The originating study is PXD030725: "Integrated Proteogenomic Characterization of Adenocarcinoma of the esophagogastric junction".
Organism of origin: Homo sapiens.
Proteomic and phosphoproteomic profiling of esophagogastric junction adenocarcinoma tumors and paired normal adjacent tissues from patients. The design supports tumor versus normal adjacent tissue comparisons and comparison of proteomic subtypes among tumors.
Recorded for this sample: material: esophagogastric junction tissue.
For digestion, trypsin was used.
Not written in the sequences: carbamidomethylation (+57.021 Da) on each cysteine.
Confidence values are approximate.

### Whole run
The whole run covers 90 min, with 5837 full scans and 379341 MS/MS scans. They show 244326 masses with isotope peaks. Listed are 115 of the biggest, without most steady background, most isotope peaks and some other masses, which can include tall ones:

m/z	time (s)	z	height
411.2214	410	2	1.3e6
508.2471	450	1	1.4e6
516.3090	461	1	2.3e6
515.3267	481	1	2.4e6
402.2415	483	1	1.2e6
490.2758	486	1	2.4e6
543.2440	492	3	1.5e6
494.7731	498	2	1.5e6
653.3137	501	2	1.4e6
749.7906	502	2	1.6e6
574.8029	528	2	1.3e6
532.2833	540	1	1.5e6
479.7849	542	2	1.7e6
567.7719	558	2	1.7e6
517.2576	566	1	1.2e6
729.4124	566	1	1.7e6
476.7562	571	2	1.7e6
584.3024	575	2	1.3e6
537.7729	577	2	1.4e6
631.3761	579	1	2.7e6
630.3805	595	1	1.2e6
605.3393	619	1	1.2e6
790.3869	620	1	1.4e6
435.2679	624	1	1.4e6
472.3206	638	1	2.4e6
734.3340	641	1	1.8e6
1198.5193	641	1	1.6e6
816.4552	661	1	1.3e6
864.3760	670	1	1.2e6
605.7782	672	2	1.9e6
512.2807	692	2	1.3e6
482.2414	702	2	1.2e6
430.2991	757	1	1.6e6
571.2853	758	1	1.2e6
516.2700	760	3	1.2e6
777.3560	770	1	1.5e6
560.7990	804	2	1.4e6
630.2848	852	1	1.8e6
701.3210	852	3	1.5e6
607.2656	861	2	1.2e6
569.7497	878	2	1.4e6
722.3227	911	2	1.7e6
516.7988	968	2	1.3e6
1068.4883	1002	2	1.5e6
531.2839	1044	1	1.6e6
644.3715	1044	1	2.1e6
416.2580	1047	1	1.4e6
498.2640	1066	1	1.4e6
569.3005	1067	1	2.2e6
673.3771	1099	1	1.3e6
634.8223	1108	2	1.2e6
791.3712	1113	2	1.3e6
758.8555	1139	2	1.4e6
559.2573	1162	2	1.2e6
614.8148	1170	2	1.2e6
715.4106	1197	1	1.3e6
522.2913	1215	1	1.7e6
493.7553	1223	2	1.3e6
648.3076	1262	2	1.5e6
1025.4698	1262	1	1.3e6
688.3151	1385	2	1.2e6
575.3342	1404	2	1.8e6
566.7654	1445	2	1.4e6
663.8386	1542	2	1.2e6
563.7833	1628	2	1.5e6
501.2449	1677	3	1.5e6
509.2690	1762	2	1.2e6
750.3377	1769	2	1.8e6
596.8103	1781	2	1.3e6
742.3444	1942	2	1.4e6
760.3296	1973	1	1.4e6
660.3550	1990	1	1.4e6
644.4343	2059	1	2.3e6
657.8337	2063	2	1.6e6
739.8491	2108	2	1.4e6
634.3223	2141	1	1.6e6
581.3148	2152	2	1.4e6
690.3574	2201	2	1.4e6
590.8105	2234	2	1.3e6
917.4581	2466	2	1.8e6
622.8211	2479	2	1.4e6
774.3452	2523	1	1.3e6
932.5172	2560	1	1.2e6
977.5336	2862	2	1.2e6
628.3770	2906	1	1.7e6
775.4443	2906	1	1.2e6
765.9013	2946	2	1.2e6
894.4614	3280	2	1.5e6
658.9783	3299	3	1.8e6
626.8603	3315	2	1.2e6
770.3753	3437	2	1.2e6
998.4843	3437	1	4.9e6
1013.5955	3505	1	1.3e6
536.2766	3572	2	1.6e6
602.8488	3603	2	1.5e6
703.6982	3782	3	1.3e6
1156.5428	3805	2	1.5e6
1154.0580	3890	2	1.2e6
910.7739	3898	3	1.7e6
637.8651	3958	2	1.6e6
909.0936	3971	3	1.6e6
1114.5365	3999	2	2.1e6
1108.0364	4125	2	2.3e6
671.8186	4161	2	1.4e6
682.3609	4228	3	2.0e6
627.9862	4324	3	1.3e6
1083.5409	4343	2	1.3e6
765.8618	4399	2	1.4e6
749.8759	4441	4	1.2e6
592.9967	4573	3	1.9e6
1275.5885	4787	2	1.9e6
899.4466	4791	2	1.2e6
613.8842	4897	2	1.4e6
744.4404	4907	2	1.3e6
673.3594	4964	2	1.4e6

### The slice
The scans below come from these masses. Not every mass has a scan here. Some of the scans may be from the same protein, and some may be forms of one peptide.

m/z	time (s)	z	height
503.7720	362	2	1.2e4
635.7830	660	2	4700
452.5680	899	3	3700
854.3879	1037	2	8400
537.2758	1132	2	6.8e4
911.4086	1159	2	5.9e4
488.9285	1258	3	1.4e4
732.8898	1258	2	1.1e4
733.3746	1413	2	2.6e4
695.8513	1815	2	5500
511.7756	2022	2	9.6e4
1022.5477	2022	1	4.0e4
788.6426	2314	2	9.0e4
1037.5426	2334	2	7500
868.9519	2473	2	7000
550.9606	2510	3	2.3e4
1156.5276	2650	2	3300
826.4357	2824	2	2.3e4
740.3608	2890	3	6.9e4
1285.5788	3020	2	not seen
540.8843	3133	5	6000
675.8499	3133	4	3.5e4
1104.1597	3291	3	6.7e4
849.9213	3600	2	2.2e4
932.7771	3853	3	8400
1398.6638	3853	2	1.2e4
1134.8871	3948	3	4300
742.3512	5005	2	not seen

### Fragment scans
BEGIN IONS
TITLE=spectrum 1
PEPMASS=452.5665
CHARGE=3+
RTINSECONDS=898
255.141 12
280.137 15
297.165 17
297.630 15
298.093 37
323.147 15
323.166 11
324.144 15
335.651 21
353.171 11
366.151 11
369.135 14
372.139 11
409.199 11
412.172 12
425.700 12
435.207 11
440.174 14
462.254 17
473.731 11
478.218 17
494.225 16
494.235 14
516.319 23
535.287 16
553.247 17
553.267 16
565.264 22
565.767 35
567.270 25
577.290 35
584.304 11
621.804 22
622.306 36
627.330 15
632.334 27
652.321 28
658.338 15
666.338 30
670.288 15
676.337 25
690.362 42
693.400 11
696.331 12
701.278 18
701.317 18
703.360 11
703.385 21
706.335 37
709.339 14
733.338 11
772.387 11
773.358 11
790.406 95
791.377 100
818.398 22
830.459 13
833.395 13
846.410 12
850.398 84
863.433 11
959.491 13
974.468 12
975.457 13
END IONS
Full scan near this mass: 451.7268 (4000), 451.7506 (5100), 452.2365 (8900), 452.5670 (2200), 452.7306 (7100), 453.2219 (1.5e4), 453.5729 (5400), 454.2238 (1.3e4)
What it could be: {"LLAAHCIVGHQH": "99%"}
From: Nuclear receptor-binding protein (NRBP1, Q9UHY1)
Fragment matches:
- internal-GHQ, 323.147
- internal-AHC, 369.135
- y7 2+, 425.700
- internal-AAHC, 440.174
- y4, 478.218
- y8 2+, 494.235
- y10 2+, 565.264
- y5, 577.290
- y11 2+, 621.804
- b6, 666.338
- y6, 690.362
- y7, 850.398

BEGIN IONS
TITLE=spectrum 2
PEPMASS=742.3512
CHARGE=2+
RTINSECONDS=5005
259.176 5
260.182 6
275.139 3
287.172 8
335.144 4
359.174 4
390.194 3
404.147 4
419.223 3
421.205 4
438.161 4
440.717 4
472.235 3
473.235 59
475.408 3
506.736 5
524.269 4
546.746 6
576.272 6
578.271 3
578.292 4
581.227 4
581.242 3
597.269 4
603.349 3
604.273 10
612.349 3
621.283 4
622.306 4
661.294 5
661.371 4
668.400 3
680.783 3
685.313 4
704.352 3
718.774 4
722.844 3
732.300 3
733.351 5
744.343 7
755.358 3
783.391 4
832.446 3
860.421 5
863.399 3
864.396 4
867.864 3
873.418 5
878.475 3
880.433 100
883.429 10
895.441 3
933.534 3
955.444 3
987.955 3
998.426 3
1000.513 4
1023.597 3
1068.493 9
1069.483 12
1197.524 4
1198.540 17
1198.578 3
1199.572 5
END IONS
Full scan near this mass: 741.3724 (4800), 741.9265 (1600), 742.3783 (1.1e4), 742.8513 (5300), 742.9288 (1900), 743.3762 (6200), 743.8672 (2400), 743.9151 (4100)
What it could be: {"(+26)-IFEGMPVTFTCR": "90%"}
From: Palladin (PALLD, Q8WX93)
Fragment matches:
- a2, 259.176
- b2, 287.172
- y2, 335.144
- y7 2+, 440.717
- b4, 473.235
- b5, 604.273
- parent-H2O 2+, 733.351
- y6, 783.391
- y7-NH3, 863.399
- y7, 880.433
- b8-H2O, 883.429
- y9, 1068.493
- y10, 1197.524

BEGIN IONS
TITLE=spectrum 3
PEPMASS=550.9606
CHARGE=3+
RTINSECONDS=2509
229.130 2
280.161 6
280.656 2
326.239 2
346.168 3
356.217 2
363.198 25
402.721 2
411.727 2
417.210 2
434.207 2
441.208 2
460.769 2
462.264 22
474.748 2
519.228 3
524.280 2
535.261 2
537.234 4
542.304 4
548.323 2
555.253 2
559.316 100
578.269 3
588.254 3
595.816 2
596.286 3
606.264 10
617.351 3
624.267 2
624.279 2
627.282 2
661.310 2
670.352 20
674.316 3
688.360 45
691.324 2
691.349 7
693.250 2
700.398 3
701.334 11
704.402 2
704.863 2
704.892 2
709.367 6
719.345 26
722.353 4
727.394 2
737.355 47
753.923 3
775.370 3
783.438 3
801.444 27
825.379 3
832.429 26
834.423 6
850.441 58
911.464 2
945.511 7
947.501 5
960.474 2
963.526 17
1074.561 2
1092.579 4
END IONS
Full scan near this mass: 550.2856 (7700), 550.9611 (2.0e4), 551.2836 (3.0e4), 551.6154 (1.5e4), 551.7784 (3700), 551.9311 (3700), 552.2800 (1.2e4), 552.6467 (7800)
What it could be: {"ENGVHSLIIEPVTSR": "99%"}
From: Palladin (PALLD, Q8WX93)
Fragment matches:
- y5 2+, 280.161
- y3-NH3, 346.168
- internal-IIE, 356.217
- y3, 363.198
- b8-NH3 2+, 417.210
- y4, 462.264
- b5-H2O, 519.228
- b5, 537.234
- y5, 559.316
- b6-H2O, 606.264
- y11-H2O 2+, 617.351
- b6, 624.279
- y6-H2O, 670.352
- y6, 688.360
- y13 2+, 704.402
- b7-H2O, 719.345
- b7, 737.355
- y7-H2O, 783.438
- y7, 801.444
- b8-H2O, 832.429
- b8, 850.441
- b9-H2O, 945.511
- b9, 963.526
- b10-H2O, 1074.561
- b10, 1092.579

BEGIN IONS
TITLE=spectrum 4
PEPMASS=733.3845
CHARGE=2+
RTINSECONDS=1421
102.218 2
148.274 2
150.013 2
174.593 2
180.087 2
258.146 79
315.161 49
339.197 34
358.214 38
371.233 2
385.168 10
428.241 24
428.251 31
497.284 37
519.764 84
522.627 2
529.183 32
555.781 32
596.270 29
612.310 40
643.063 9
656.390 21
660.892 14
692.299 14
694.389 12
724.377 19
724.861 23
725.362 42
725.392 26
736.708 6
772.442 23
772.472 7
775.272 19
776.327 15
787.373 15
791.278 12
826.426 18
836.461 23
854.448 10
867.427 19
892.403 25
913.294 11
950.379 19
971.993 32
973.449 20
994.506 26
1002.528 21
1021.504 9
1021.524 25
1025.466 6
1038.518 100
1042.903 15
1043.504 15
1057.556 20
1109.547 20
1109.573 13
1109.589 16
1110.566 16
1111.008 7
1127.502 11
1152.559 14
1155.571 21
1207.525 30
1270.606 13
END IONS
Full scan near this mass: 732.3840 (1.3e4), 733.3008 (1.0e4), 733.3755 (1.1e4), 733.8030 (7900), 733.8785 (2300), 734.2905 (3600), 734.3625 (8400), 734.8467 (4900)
What it could be: {"IGSVAPDTIN(deam)NHVK": "50%"}
From: Nuclear receptor-binding protein (NRBP1, Q9UHY1), if the peptide is right
Fragment matches:
- b3, 258.146
- b4-H2O, 339.197
- b5, 428.251
- y4, 497.284
- y9 2+, 519.764
- y5, 612.310
- parent-H2O 2+, 724.377
- parent-NH3 2+, 724.861
- y6, 725.392
- y7, 826.426
- b9-H2O, 836.461
- b9, 854.448
- y9-NH3, 1021.504
- y9, 1038.518
- y10, 1109.547

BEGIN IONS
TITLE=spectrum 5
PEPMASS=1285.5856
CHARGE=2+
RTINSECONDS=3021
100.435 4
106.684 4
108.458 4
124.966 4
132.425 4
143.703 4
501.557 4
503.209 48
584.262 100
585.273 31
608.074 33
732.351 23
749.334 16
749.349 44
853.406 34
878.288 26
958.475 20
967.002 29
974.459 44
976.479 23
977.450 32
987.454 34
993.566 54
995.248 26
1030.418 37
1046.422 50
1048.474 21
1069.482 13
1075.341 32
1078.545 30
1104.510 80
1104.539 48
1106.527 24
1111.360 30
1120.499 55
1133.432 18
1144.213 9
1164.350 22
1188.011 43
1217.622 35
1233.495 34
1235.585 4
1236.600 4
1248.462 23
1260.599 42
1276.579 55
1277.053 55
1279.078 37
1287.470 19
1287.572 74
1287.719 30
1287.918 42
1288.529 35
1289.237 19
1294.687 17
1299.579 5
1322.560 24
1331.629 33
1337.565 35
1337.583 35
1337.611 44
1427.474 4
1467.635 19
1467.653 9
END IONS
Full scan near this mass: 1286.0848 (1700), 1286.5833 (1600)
What it could be: {"GADSATVFNIQEPEEETANQEYK": "60%"}
From: Palladin (PALLD, Q8WX93), if the peptide is right
Fragment matches:
- b6, 503.209
- b7-H2O, 584.262
- b8, 749.349
- y7, 853.406
- b10-H2O, 958.475
- b10, 976.479
- b11, 1104.539
- parent-H2O 2+, 1276.579
- parent-NH3 2+, 1277.053
- y11, 1337.583

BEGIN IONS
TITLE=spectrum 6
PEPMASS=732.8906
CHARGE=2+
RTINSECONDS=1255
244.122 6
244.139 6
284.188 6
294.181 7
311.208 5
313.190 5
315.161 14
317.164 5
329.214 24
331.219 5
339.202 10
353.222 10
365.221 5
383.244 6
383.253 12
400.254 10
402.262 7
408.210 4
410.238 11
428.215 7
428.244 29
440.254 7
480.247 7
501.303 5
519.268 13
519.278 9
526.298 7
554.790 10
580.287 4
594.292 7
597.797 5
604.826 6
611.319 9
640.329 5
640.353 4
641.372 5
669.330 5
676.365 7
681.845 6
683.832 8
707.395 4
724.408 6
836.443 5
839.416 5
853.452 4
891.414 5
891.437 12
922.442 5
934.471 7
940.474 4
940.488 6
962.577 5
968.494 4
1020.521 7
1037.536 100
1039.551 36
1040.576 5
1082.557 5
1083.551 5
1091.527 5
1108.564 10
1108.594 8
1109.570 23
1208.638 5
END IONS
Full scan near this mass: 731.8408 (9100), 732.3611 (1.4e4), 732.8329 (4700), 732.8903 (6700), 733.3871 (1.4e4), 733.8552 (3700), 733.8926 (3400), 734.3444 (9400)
What it could be: {"IGSVAPDTINNHVK": "99%"}
From: Nuclear receptor-binding protein (NRBP1, Q9UHY1)
Fragment matches:
- b4-H2O, 339.202
- y3, 383.244
- a5, 400.254
- b5-H2O, 410.238
- b5, 428.244
- y9 2+, 519.268
- y10 2+, 554.790
- y5-NH3, 594.292
- y5, 611.319
- b7, 640.329
- y13 2+, 676.365
- y6-NH3, 707.395
- y6, 724.408
- b9-H2O, 836.443
- y8, 940.488
- b10, 968.494
- y9-NH3, 1020.521
- y9, 1037.536
- b11, 1082.557
- b11 M+1, 1083.551
- y10-NH3, 1091.527
- y10, 1108.564

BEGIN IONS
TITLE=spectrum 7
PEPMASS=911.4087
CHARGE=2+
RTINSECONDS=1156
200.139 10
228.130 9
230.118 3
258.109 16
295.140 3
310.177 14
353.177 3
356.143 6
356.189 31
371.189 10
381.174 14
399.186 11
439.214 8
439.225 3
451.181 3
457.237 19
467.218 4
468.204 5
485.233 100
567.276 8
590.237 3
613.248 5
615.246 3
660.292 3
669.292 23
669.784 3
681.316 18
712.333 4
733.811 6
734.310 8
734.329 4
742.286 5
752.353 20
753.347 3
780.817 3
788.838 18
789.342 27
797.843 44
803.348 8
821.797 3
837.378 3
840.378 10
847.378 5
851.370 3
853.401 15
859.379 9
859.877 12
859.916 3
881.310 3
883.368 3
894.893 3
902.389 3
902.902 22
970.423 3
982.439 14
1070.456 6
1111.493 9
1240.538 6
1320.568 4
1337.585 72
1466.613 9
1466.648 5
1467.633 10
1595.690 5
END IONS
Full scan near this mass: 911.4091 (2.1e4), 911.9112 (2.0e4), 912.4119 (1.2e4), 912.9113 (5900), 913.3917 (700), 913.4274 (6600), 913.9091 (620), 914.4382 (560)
What it could be: {"NIQEPEEETANQEYK": "99%"}
From: Palladin (PALLD, Q8WX93)
Fragment matches:
- a2, 200.139
- b2, 228.130
- internal-QE, 258.109
- y2, 310.177
- internal-IQE-H2O, 353.177
- internal-EPE, 356.143
- b3, 356.189
- internal-IQE, 371.189
- y3, 439.214
- a4, 457.237
- b4-H2O, 467.218
- b4-NH3, 468.204
- b4, 485.233
- y4, 567.276
- y11-H2O 2+, 660.292
- y11 2+, 669.292
- y5, 681.316
- y12 2+, 733.811
- y12 2+ M+1, 734.310
- y6-H2O, 734.329
- y6, 752.353
- y13-H2O 2+, 788.838
- y13-NH3 2+, 789.342
- y13 2+, 797.843
- b7, 840.378
- y7, 853.401
- parent-H2O 2+, 902.389
- parent-NH3 2+, 902.902
- y8, 982.439
- b9, 1070.456
- y9, 1111.493
- y10, 1240.538
- y11-NH3, 1320.568
- y11, 1337.585
- y12, 1466.613

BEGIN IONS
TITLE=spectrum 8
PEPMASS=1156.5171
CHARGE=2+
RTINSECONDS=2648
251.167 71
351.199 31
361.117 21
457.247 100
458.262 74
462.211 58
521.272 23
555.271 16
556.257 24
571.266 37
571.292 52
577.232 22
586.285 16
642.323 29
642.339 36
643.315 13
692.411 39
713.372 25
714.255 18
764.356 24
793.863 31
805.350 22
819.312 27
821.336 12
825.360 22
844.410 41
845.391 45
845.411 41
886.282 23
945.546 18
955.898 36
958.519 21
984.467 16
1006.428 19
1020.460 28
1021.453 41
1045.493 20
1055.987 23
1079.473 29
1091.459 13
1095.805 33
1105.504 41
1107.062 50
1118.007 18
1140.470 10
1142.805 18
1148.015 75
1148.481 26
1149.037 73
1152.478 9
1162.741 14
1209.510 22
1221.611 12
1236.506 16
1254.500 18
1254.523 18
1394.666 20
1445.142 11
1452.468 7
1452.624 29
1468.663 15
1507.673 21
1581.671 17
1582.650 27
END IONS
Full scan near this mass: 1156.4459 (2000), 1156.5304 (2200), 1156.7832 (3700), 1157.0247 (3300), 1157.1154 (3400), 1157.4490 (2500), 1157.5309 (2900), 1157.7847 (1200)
What it could be: {"TTASTLDDDGNYTIMAANPQGR": "90%"}
From: Palladin (PALLD, Q8WX93)
Fragment matches:
- y4, 457.247
- b5, 462.211
- y5, 571.292
- y6, 642.339
- y7, 713.372
- b8, 805.350
- y8, 844.410
- y8 M+1, 845.411
- b11, 1091.459
- parent-NH3 2+, 1148.015
- y11, 1221.611
- b12-H2O, 1236.506
- b12, 1254.523
- b14, 1468.663
- y14, 1507.673
- b15-H2O, 1581.671
- b15-NH3, 1582.650

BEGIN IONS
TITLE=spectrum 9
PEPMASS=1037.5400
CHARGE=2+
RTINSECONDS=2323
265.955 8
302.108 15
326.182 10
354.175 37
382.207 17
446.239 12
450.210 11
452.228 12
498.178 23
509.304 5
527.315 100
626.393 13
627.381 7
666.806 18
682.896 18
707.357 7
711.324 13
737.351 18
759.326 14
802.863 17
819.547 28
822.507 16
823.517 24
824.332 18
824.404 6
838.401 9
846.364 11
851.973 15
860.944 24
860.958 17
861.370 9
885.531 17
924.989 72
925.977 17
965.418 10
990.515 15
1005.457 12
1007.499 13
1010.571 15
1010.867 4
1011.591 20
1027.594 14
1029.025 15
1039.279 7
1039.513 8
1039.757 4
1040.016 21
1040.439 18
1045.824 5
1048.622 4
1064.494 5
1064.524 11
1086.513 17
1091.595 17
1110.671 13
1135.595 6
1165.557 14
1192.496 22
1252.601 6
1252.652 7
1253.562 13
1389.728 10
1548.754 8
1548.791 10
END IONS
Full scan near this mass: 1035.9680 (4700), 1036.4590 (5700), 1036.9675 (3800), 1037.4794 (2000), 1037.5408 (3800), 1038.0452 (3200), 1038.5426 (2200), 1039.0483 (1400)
What it could be: {"PQQPQQEEVTSPVVPPSVK": "99%"}
From: Nuclear receptor-binding protein (NRBP1, Q9UHY1)
Fragment matches:
- a3, 326.182
- b3, 354.175
- y5-H2O, 509.304
- y5, 527.315
- y6, 626.393
- b6, 707.357
- y8, 822.507
- y16 2+, 860.958
- y17 2+, 924.989
- b8, 965.418
- y10, 1010.571
- parent-NH3 2+, 1029.025
- b9, 1064.494
- b10, 1165.557
- b11, 1252.601

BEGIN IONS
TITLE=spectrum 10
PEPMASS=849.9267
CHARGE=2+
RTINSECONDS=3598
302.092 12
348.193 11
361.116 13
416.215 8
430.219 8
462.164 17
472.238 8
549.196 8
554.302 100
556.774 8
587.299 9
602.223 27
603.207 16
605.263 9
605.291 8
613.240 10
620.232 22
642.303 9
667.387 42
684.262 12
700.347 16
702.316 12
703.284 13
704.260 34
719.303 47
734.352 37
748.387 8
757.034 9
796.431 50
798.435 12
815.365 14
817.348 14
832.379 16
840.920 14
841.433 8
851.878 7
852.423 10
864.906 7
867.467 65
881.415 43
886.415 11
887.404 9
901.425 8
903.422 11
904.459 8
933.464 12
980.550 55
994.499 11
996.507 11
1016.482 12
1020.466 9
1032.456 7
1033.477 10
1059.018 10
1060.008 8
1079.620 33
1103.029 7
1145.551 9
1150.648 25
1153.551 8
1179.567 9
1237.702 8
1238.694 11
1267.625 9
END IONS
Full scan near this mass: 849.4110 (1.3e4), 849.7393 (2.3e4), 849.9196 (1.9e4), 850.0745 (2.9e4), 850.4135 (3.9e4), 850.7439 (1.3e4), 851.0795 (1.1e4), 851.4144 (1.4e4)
What it could be: {"NMDTSAVLAEIPAGPGR": "99%"}
From: Nuclear receptor-binding protein (NRBP1, Q9UHY1)
Fragment matches:
- b3, 361.116
- b4, 462.164
- b5, 549.196
- y6, 554.302
- b6-H2O, 602.223
- b6-NH3, 603.207
- b6, 620.232
- y7, 667.387
- b7, 719.303
- y8, 796.431
- b8-NH3, 815.365
- b8, 832.379
- parent-H2O 2+, 840.920
- y9, 867.467
- b9, 903.422
- y10, 980.550
- b10, 1032.456
- y11, 1079.620
- b11, 1145.551
- y12, 1150.648
- y13, 1237.702

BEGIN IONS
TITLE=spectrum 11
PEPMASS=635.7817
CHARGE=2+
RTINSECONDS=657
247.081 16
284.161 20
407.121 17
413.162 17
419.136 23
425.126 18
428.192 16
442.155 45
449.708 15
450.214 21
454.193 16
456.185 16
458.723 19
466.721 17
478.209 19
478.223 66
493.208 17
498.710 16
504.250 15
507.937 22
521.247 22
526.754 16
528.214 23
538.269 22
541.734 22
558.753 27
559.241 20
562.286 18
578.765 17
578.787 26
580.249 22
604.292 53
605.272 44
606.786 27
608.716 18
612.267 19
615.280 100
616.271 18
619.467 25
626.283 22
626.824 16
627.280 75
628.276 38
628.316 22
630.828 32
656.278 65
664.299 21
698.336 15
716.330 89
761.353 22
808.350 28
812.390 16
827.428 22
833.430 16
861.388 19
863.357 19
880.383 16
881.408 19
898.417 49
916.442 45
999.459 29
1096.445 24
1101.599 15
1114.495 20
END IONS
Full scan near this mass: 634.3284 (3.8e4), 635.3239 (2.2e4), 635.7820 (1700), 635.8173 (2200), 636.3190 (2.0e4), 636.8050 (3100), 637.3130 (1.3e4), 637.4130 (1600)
What it could be: {"(pyro)-ENESLTHSTDR": "65%"}
From: Palladin (PALLD, Q8WX93), if the peptide is right
Fragment matches:
- b4-NH3, 425.126
- b4, 442.155
- y8-NH3 2+, 450.214
- y8 2+, 458.723
- y4, 478.223
- y5, 615.280
- b6, 656.278
- y6, 716.330
- y7-NH3, 812.390
- b8-NH3, 863.357
- b8, 880.383
- y8, 916.442
- b10, 1096.445

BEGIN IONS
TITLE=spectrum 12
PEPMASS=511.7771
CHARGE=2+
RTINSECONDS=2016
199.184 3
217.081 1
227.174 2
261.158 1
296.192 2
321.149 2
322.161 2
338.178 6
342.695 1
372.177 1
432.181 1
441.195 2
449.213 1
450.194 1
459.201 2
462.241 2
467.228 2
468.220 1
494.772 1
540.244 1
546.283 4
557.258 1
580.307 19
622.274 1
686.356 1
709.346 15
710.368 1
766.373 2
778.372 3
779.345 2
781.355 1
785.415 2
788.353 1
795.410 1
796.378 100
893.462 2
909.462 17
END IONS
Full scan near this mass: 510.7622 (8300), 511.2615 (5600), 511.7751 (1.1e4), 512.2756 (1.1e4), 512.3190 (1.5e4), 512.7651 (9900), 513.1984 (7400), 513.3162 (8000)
What it could be: {"LISEIEYR": "99%"}
From: Palladin (PALLD, Q8WX93)
Fragment matches:
- internal-SE, 217.081
- b2, 227.174
- b3-H2O, 296.192
- y2, 338.178
- y3-H2O, 449.213
- y3-NH3, 450.194
- y4, 580.307
- y5, 709.346
- y6-H2O, 778.372
- y6-NH3, 779.345
- y6, 796.378
- y7, 909.462

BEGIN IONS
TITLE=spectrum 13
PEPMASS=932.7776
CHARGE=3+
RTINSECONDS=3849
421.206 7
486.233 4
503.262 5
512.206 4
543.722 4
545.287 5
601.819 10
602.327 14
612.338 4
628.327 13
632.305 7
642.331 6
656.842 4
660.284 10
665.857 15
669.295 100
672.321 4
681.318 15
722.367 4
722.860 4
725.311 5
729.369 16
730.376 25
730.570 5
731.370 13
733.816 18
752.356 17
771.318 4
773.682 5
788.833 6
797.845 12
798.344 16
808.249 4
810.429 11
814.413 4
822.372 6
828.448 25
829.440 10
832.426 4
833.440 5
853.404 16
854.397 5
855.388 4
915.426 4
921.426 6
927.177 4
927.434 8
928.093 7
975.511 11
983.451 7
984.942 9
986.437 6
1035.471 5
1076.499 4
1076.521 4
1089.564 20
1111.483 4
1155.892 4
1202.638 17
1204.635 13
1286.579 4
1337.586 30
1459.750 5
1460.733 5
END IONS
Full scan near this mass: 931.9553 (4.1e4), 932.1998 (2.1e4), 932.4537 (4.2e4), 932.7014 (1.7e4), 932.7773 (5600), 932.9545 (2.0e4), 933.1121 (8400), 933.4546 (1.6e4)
Against scan 7, this peptide measures about 974.51 Da heavier. The peaks in common include that scan's y5, y6, y7, y9, y11, y11 2+, y12 2+ and y13 2+. Moved by the same mass: scan 7's b2 to 1202.638 (b12 here), b4 to 1459.750 (b14 here).
What it could be: {"LLGADSATVFNIQEPEEETANQEYK": "99%"}
From: Palladin (PALLD, Q8WX93)
Fragment matches:
- y3-H2O, 421.206
- internal-FNIQ, 503.262
- b7, 628.327
- y11-H2O 2+, 660.284
- y11 2+, 669.295
- y5, 681.318
- y12-NH3 2+, 725.311
- b8, 729.369
- y12 2+, 733.816
- y6, 752.356
- y13-H2O 2+, 788.833
- y13 2+, 797.845
- y13 2+ M+1, 798.344
- b9-H2O, 810.429
- b9, 828.448
- y7, 853.404
- b10, 975.511
- y16 2+, 984.942
- b11, 1089.564
- y9, 1111.483
- b12, 1202.638
- y11, 1337.586
- b14, 1459.750

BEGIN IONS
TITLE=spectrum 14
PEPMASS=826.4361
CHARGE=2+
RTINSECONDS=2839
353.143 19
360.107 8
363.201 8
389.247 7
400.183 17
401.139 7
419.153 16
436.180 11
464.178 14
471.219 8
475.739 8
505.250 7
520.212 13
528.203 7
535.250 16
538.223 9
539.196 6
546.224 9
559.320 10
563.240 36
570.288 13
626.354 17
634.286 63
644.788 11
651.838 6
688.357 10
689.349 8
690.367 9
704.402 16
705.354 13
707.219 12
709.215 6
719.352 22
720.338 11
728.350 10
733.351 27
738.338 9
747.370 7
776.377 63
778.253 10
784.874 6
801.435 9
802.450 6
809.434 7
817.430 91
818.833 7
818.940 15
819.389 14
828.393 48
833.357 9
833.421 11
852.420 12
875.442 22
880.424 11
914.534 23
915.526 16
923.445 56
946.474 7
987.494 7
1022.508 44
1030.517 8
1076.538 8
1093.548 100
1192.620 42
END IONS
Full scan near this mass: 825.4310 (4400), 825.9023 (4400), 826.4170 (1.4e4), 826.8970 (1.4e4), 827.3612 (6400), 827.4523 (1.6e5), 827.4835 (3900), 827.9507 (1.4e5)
Relative to scan 3, the neutral mass is about 1.00 Da heavier. Recurring here: scan 3's y3, y5, y6, y7 and y13 2+. Moved by the same mass: that scan's b5 to 538.223, b7 to 738.338.
What it could be: {"EN(deam)GVHSLIIEPVTSR": "98%"}
From: Palladin (PALLD, Q8WX93)
Fragment matches:
- y3, 363.201
- b5-H2O, 520.212
- b5, 538.223
- y5, 559.320
- y11 2+, 626.354
- y6, 688.357
- y13 2+, 704.402
- b7-H2O, 720.338
- b7, 738.338
- y7, 801.435
- parent-H2O 2+, 817.430
- b8-H2O, 833.421
- y8, 914.534
- b10-NH3, 1076.538
- b10, 1093.548

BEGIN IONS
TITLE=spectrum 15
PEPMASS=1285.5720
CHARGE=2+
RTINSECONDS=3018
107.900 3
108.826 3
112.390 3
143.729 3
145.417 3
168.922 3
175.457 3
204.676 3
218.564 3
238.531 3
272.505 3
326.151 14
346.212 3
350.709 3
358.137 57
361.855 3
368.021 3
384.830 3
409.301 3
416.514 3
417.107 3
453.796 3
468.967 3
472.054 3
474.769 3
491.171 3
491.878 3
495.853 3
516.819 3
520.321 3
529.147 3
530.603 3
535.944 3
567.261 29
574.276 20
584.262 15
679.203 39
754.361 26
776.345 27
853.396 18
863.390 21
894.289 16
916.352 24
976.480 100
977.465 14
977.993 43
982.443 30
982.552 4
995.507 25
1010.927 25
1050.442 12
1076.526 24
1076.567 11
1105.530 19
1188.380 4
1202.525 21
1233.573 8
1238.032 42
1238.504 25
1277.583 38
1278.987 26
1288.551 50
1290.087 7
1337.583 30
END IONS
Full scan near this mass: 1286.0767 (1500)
What it could be: unknown

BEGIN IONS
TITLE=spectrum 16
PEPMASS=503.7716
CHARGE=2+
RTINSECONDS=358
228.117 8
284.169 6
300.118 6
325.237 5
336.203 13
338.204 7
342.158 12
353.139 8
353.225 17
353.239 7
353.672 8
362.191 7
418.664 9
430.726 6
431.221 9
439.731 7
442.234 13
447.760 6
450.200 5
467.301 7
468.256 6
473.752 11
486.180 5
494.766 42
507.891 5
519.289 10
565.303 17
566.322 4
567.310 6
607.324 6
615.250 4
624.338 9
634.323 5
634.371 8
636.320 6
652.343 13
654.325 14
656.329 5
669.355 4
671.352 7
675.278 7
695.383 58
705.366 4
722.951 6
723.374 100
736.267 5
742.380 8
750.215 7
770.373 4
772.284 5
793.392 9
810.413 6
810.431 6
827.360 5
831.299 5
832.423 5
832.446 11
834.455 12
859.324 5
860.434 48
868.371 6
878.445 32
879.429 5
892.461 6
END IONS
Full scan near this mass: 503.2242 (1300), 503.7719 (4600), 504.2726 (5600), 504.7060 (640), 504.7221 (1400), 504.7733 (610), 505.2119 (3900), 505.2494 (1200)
What it could be: {"PVRPDSAHK": "99%"}
From: Palladin (PALLD, Q8WX93)
Fragment matches:
- y2, 284.169
- internal-PDS, 300.118
- a3, 325.237
- b3-NH3, 336.203
- b3, 353.225
- b7-NH3 2+, 353.672
- b7 2+, 362.191
- b8 2+, 430.726
- y4, 442.234
- internal-VRPD, 468.256
- parent-H2O 2+, 494.766
- b5, 565.303
- a6, 624.338
- b6-H2O, 634.323
- y6-H2O, 636.320
- b6, 652.343
- y6, 654.325
- a7, 695.383
- b7-H2O, 705.366
- b7, 723.374
- y7-NH3, 793.392
- y7, 810.413
- b8, 860.434
- y8-NH3, 892.461

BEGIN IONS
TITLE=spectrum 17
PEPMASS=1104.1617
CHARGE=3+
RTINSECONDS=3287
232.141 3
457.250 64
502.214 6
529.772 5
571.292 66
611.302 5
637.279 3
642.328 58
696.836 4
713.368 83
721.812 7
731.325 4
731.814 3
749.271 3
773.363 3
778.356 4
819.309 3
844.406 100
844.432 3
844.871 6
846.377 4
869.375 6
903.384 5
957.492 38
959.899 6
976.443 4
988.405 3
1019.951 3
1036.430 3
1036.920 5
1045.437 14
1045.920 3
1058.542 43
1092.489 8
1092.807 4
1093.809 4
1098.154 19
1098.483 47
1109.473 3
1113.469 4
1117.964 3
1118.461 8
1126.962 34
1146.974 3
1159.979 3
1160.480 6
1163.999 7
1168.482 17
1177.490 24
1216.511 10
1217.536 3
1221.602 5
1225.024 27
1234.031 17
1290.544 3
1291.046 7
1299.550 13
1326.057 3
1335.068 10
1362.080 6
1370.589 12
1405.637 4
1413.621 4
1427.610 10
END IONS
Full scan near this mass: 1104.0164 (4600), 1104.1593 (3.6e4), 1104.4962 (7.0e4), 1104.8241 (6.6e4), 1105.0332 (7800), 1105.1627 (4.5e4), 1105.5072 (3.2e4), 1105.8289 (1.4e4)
Relative to scan 8, this peptide measures about 998.44 Da heavier. Recurring here: that scan's y4, y5, y6, y7, y8 and y11.
What it could be: {"DLDGTCSLHTTASTLDDDGNYTIMAANPQGR": "99%"}
From: Palladin (PALLD, Q8WX93)
Fragment matches:
- y2, 232.141
- y4, 457.250
- b5, 502.214
- y10 2+, 529.772
- y5, 571.292
- y11 2+, 611.302
- y6, 642.328
- y13 2+, 696.836
- y7, 713.368
- b14-H2O 2+, 721.812
- b7, 749.271
- b15-H2O 2+, 778.356
- y8, 844.406
- b16 2+, 844.871
- y16 2+, 869.375
- y9, 957.492
- b18 2+, 959.899
- y18 2+, 976.443
- b19 2+, 988.405
- y19 2+, 1019.951
- b20-H2O 2+, 1036.430
- b20-NH3 2+, 1036.920
- b20 2+, 1045.437
- y10, 1058.542
- parent-H2O 3+, 1098.154
- parent-NH3 3+, 1098.483
- b21-H2O 2+, 1117.964
- b21-NH3 2+, 1118.461
- b21 2+, 1126.962
- b22-H2O 2+, 1168.482
- b22 2+, 1177.490
- y11, 1221.602
- b23-H2O 2+, 1225.024
- b23 2+, 1234.031
- b24-H2O 2+, 1290.544
- b24-NH3 2+, 1291.046
- b24 2+, 1299.550
- b25-H2O 2+, 1326.057
- b25 2+, 1335.068
- b26-NH3 2+, 1362.080
- b26 2+, 1370.589
- b27 2+, 1427.610

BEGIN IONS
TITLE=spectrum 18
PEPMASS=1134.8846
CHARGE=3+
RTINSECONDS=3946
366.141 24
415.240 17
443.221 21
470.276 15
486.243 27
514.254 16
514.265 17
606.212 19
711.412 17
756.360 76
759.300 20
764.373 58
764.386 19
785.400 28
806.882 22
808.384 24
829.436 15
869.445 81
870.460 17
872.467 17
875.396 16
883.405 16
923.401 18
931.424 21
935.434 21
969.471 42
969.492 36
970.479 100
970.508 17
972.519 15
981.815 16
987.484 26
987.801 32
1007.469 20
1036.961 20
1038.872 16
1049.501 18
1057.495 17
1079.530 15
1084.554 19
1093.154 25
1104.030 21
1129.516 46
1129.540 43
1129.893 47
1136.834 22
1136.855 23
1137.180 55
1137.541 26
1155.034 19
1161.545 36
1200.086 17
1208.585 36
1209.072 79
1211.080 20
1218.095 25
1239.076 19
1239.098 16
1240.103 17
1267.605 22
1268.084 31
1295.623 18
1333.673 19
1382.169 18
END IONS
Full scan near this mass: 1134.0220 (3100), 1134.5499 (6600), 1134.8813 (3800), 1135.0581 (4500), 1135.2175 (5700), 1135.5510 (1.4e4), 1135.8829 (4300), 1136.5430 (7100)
What it could be: {"(pyro)-QFIAAQNLGPASGHGTPASSPSSSSLPSPMSPTPR": "90%"}
From: Palladin (PALLD, Q8WX93)
Fragment matches:
- b4, 443.221
- y4, 470.276
- b5, 514.265
- b7, 756.360
- y15 2+, 764.373
- y7, 785.400
- b17-H2O 2+, 806.882
- b8, 869.445
- y9, 969.492
- y24 2+, 1155.034
- b26-H2O 2+, 1208.585
- b26-NH3 2+, 1209.072
- y26 2+, 1239.098
- y27 2+, 1267.605

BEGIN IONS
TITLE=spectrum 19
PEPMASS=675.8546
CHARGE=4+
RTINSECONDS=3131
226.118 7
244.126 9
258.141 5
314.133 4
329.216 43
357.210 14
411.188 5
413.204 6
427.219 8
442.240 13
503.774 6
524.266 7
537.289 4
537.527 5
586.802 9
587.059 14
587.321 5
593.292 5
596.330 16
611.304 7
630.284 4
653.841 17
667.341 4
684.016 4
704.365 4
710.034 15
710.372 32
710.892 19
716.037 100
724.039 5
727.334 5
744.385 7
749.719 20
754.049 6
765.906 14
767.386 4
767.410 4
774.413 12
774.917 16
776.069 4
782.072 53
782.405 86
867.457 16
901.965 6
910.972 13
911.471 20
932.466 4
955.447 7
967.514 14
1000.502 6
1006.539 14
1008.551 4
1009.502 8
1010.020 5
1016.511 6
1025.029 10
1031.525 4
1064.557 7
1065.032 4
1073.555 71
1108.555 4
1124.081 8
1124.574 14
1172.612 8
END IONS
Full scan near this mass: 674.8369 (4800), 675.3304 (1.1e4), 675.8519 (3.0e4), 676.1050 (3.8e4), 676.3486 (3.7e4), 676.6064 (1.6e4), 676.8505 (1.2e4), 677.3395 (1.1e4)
What it could be: {"VSGLPTPDLSWQLDGKPVRPDSAHK": "99%"}
From: Palladin (PALLD, Q8WX93)
Fragment matches:
- b3-H2O, 226.118
- b3, 244.126
- internal-TPD, 314.133
- a4, 329.216
- b4, 357.210
- internal-PTPD, 411.188
- internal-PDLS, 413.204
- internal-TPDL, 427.219
- y4, 442.240
- y9 2+, 503.774
- y11-H2O 2+, 587.321
- y11 2+, 596.330
- internal-PTPDLS, 611.304
- y12 2+, 653.841
- y19 3+, 716.037
- y20 3+, 749.719
- y14-NH3 2+, 765.906
- b8, 767.386
- y14 2+, 774.413
- y14 2+ M+1, 774.917
- y21 3+, 782.072
- y21 3+ M+1, 782.405
- y15 2+, 867.457
- y16-H2O 2+, 901.965
- y16 2+, 910.972
- y16 2+ M+1, 911.471
- b10, 967.514
- y9, 1006.539
- y18-NH3 2+, 1016.511
- y18 2+, 1025.029
- y19-H2O 2+, 1064.557
- y19-NH3 2+, 1065.032
- y19 2+, 1073.555
- y20 2+, 1124.081
- y20 2+ M+1, 1124.574
- y21 2+, 1172.612

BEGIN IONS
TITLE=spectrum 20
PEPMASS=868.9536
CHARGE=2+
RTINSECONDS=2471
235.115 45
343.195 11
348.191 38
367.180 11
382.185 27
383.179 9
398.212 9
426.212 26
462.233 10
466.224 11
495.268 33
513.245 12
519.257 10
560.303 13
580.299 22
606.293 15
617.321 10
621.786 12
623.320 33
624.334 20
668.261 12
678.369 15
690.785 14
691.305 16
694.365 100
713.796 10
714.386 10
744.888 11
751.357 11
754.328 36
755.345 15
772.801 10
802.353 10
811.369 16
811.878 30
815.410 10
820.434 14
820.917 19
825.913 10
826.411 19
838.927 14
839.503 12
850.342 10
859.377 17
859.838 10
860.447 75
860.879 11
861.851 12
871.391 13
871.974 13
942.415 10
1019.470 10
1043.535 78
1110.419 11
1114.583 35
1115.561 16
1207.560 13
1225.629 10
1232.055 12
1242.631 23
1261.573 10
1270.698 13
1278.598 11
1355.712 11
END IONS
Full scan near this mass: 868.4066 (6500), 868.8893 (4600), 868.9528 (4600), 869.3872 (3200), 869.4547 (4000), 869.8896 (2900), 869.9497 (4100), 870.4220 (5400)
What it could be: {"PHFLQAPGDLTVQEGK": "85%"}
From: Palladin (PALLD, Q8WX93)
Fragment matches:
- b2, 235.115
- b3, 382.185
- b4, 495.268
- y5, 560.303
- b11-H2O 2+, 580.299
- b5-NH3, 606.293
- b5, 623.320
- y13 2+, 678.369
- b6, 694.365
- y15 2+, 820.434
- parent-NH3 2+, 860.447
- y10, 1043.535
- y11, 1114.583
- y12-NH3, 1225.629
- y12, 1242.631
- y13, 1355.712

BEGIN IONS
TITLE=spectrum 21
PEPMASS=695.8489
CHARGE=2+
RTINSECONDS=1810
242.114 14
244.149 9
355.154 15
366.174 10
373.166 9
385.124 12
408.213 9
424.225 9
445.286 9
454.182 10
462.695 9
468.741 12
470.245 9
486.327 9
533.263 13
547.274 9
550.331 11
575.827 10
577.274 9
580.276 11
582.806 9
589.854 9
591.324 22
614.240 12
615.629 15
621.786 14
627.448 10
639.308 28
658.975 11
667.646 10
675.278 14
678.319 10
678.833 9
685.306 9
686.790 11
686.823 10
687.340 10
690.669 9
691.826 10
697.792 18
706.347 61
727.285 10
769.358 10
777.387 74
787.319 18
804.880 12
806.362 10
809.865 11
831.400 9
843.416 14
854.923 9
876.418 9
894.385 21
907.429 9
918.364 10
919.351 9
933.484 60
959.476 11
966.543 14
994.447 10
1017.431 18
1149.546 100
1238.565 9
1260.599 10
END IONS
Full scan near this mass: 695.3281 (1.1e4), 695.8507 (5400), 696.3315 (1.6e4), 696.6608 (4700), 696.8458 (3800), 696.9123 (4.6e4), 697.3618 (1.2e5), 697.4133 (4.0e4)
What it could be: {"LQN(deam)TGVADGYPVR": "95%"}
From: Palladin (PALLD, Q8WX93)
Fragment matches:
- y5, 591.324
- y12 2+, 639.308
- parent-NH3 2+, 687.340
- y6, 706.347
- y7, 777.387
- y9, 933.484
- y11, 1149.546

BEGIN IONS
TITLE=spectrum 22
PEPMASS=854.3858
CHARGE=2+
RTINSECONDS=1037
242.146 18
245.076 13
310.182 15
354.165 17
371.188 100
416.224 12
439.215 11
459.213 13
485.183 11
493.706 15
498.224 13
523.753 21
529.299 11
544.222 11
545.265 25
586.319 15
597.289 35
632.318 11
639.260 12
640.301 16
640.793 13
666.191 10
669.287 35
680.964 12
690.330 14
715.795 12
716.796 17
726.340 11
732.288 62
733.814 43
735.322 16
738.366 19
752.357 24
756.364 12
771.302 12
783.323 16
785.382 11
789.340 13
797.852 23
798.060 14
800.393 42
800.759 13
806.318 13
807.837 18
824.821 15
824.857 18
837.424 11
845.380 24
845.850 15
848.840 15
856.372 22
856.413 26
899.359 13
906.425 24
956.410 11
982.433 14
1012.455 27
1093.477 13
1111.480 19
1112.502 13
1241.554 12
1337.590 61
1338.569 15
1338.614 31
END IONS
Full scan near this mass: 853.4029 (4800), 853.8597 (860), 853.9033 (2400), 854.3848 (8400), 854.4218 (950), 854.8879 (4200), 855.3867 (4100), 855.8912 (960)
Compared with scan 7, this peptide measures about 114.05 Da lighter. The peaks in common include that scan's y3, y6, y8, y9, y11, y11 2+, y12 2+ and y13 2+. Moved by the same mass: that scan's b3 to 242.146 (b2 here), b4 to 371.188 (b3 here), b7 to 726.340 (b6 here), b9 to 956.410 (b8 here).
What it could be: {"IQEPEEETANQEYK": "99%"}
From: Palladin (PALLD, Q8WX93)
Fragment matches:
- b2, 242.146
- y2, 310.182
- b3-NH3, 354.165
- b3, 371.188
- y3, 439.215
- internal-EPEE, 485.183
- b5, 597.289
- y11 2+, 669.287
- b6, 726.340
- y12 2+, 733.814
- y6-NH3, 735.322
- y6, 752.357
- y13-NH3 2+, 789.340
- y13 2+, 797.852
- parent-H2O 2+, 845.380
- b8, 956.410
- y8, 982.433
- y9-H2O, 1093.477
- y9, 1111.480
- y11, 1337.590

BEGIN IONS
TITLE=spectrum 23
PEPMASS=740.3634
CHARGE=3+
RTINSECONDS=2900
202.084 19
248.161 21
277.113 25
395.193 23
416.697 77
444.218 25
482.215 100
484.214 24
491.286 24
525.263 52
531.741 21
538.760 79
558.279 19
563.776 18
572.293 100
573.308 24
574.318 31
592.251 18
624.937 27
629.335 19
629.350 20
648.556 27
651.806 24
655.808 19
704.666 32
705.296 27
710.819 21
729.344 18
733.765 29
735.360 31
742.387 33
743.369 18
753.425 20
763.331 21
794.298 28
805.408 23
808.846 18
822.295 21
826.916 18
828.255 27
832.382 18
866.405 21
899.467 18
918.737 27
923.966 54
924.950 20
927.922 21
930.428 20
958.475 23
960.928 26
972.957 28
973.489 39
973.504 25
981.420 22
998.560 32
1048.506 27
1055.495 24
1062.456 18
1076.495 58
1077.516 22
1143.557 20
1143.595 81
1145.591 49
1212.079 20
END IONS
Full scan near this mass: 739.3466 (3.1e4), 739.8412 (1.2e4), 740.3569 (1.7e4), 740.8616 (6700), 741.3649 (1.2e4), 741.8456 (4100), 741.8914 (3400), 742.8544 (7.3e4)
What it could be: {"CIVGHQHMIPENALEEITK": "90%"}
From: Nuclear receptor-binding protein (NRBP1, Q9UHY1)
Fragment matches:
- y2, 248.161
- b7 2+, 416.697
- b8 2+, 482.215
- internal-PENAL, 525.263
- b9 2+, 538.760
- y10-NH3 2+, 563.776
- y10 2+, 572.293
- b11 2+, 651.806
- y14 2+, 826.916
- b7, 832.382
- y8-H2O, 899.467
- y16 2+, 923.966
- y17 2+, 973.489
- b9, 1076.495
- y10, 1143.595

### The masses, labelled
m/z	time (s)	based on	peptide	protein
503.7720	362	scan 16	PVRPDSAHK	PALLD
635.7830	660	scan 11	(pyro)-ENESLTHSTDR (uncertain)	PALLD, if the peptide is right
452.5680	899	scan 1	LLAAHCIVGHQH	NRBP1
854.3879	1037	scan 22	IQEPEEETANQEYK	PALLD
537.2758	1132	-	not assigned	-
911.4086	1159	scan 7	NIQEPEEETANQEYK	PALLD
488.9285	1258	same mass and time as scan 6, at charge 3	IGSVAPDTINNHVK	NRBP1
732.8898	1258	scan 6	IGSVAPDTINNHVK	NRBP1
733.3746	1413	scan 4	IGSVAPDTIN(deam)NHVK (uncertain)	NRBP1, if the peptide is right
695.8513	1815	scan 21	LQN(deam)TGVADGYPVR	PALLD
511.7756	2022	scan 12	LISEIEYR	PALLD
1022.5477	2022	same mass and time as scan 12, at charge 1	LISEIEYR	PALLD
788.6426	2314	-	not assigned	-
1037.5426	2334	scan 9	PQQPQQEEVTSPVVPPSVK	NRBP1
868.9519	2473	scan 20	PHFLQAPGDLTVQEGK	PALLD
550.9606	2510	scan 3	ENGVHSLIIEPVTSR	PALLD
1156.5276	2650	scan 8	TTASTLDDDGNYTIMAANPQGR	PALLD
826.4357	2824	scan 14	EN(deam)GVHSLIIEPVTSR	PALLD
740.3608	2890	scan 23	CIVGHQHMIPENALEEITK	NRBP1
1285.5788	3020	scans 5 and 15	GADSATVFNIQEPEEETANQEYK (uncertain)	PALLD, if the peptide is right
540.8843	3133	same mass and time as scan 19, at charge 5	VSGLPTPDLSWQLDGKPVRPDSAHK	PALLD
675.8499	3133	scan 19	VSGLPTPDLSWQLDGKPVRPDSAHK	PALLD
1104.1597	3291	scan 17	DLDGTCSLHTTASTLDDDGNYTIMAANPQGR	PALLD
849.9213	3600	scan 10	NMDTSAVLAEIPAGPGR	NRBP1
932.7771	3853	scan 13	LLGADSATVFNIQEPEEETANQEYK	PALLD
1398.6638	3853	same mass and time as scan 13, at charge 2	LLGADSATVFNIQEPEEETANQEYK	PALLD
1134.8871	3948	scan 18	(pyro)-QFIAAQNLGPASGHGTPASSPSSSSLPSPMSPTPR	PALLD
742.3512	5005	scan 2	(+26)-IFEGMPVTFTCR	PALLD

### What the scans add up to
- Scans 1, 6, 9, 10 and 23: 5 peptides of Nuclear receptor-binding protein (NRBP1, Q9UHY1). These scans cover residues 218-231, 335-375 and 412-430 of its 535 residues. Scan 4 may belong here too.
- Scans 2, 3, 7, 8, 12, 13, 14, 16, 17, 18, 19, 20, 21 and 22: 13 peptides of Palladin (PALLD, Q8WX93). These scans cover residues 736-770, 936-960, 968-975, 1012-1023, 1053-1083, 1135-1150, 1158-1182, 1187-1201 and 1240-1252 of its 1383 residues. Scans 5 and 11 may belong here too.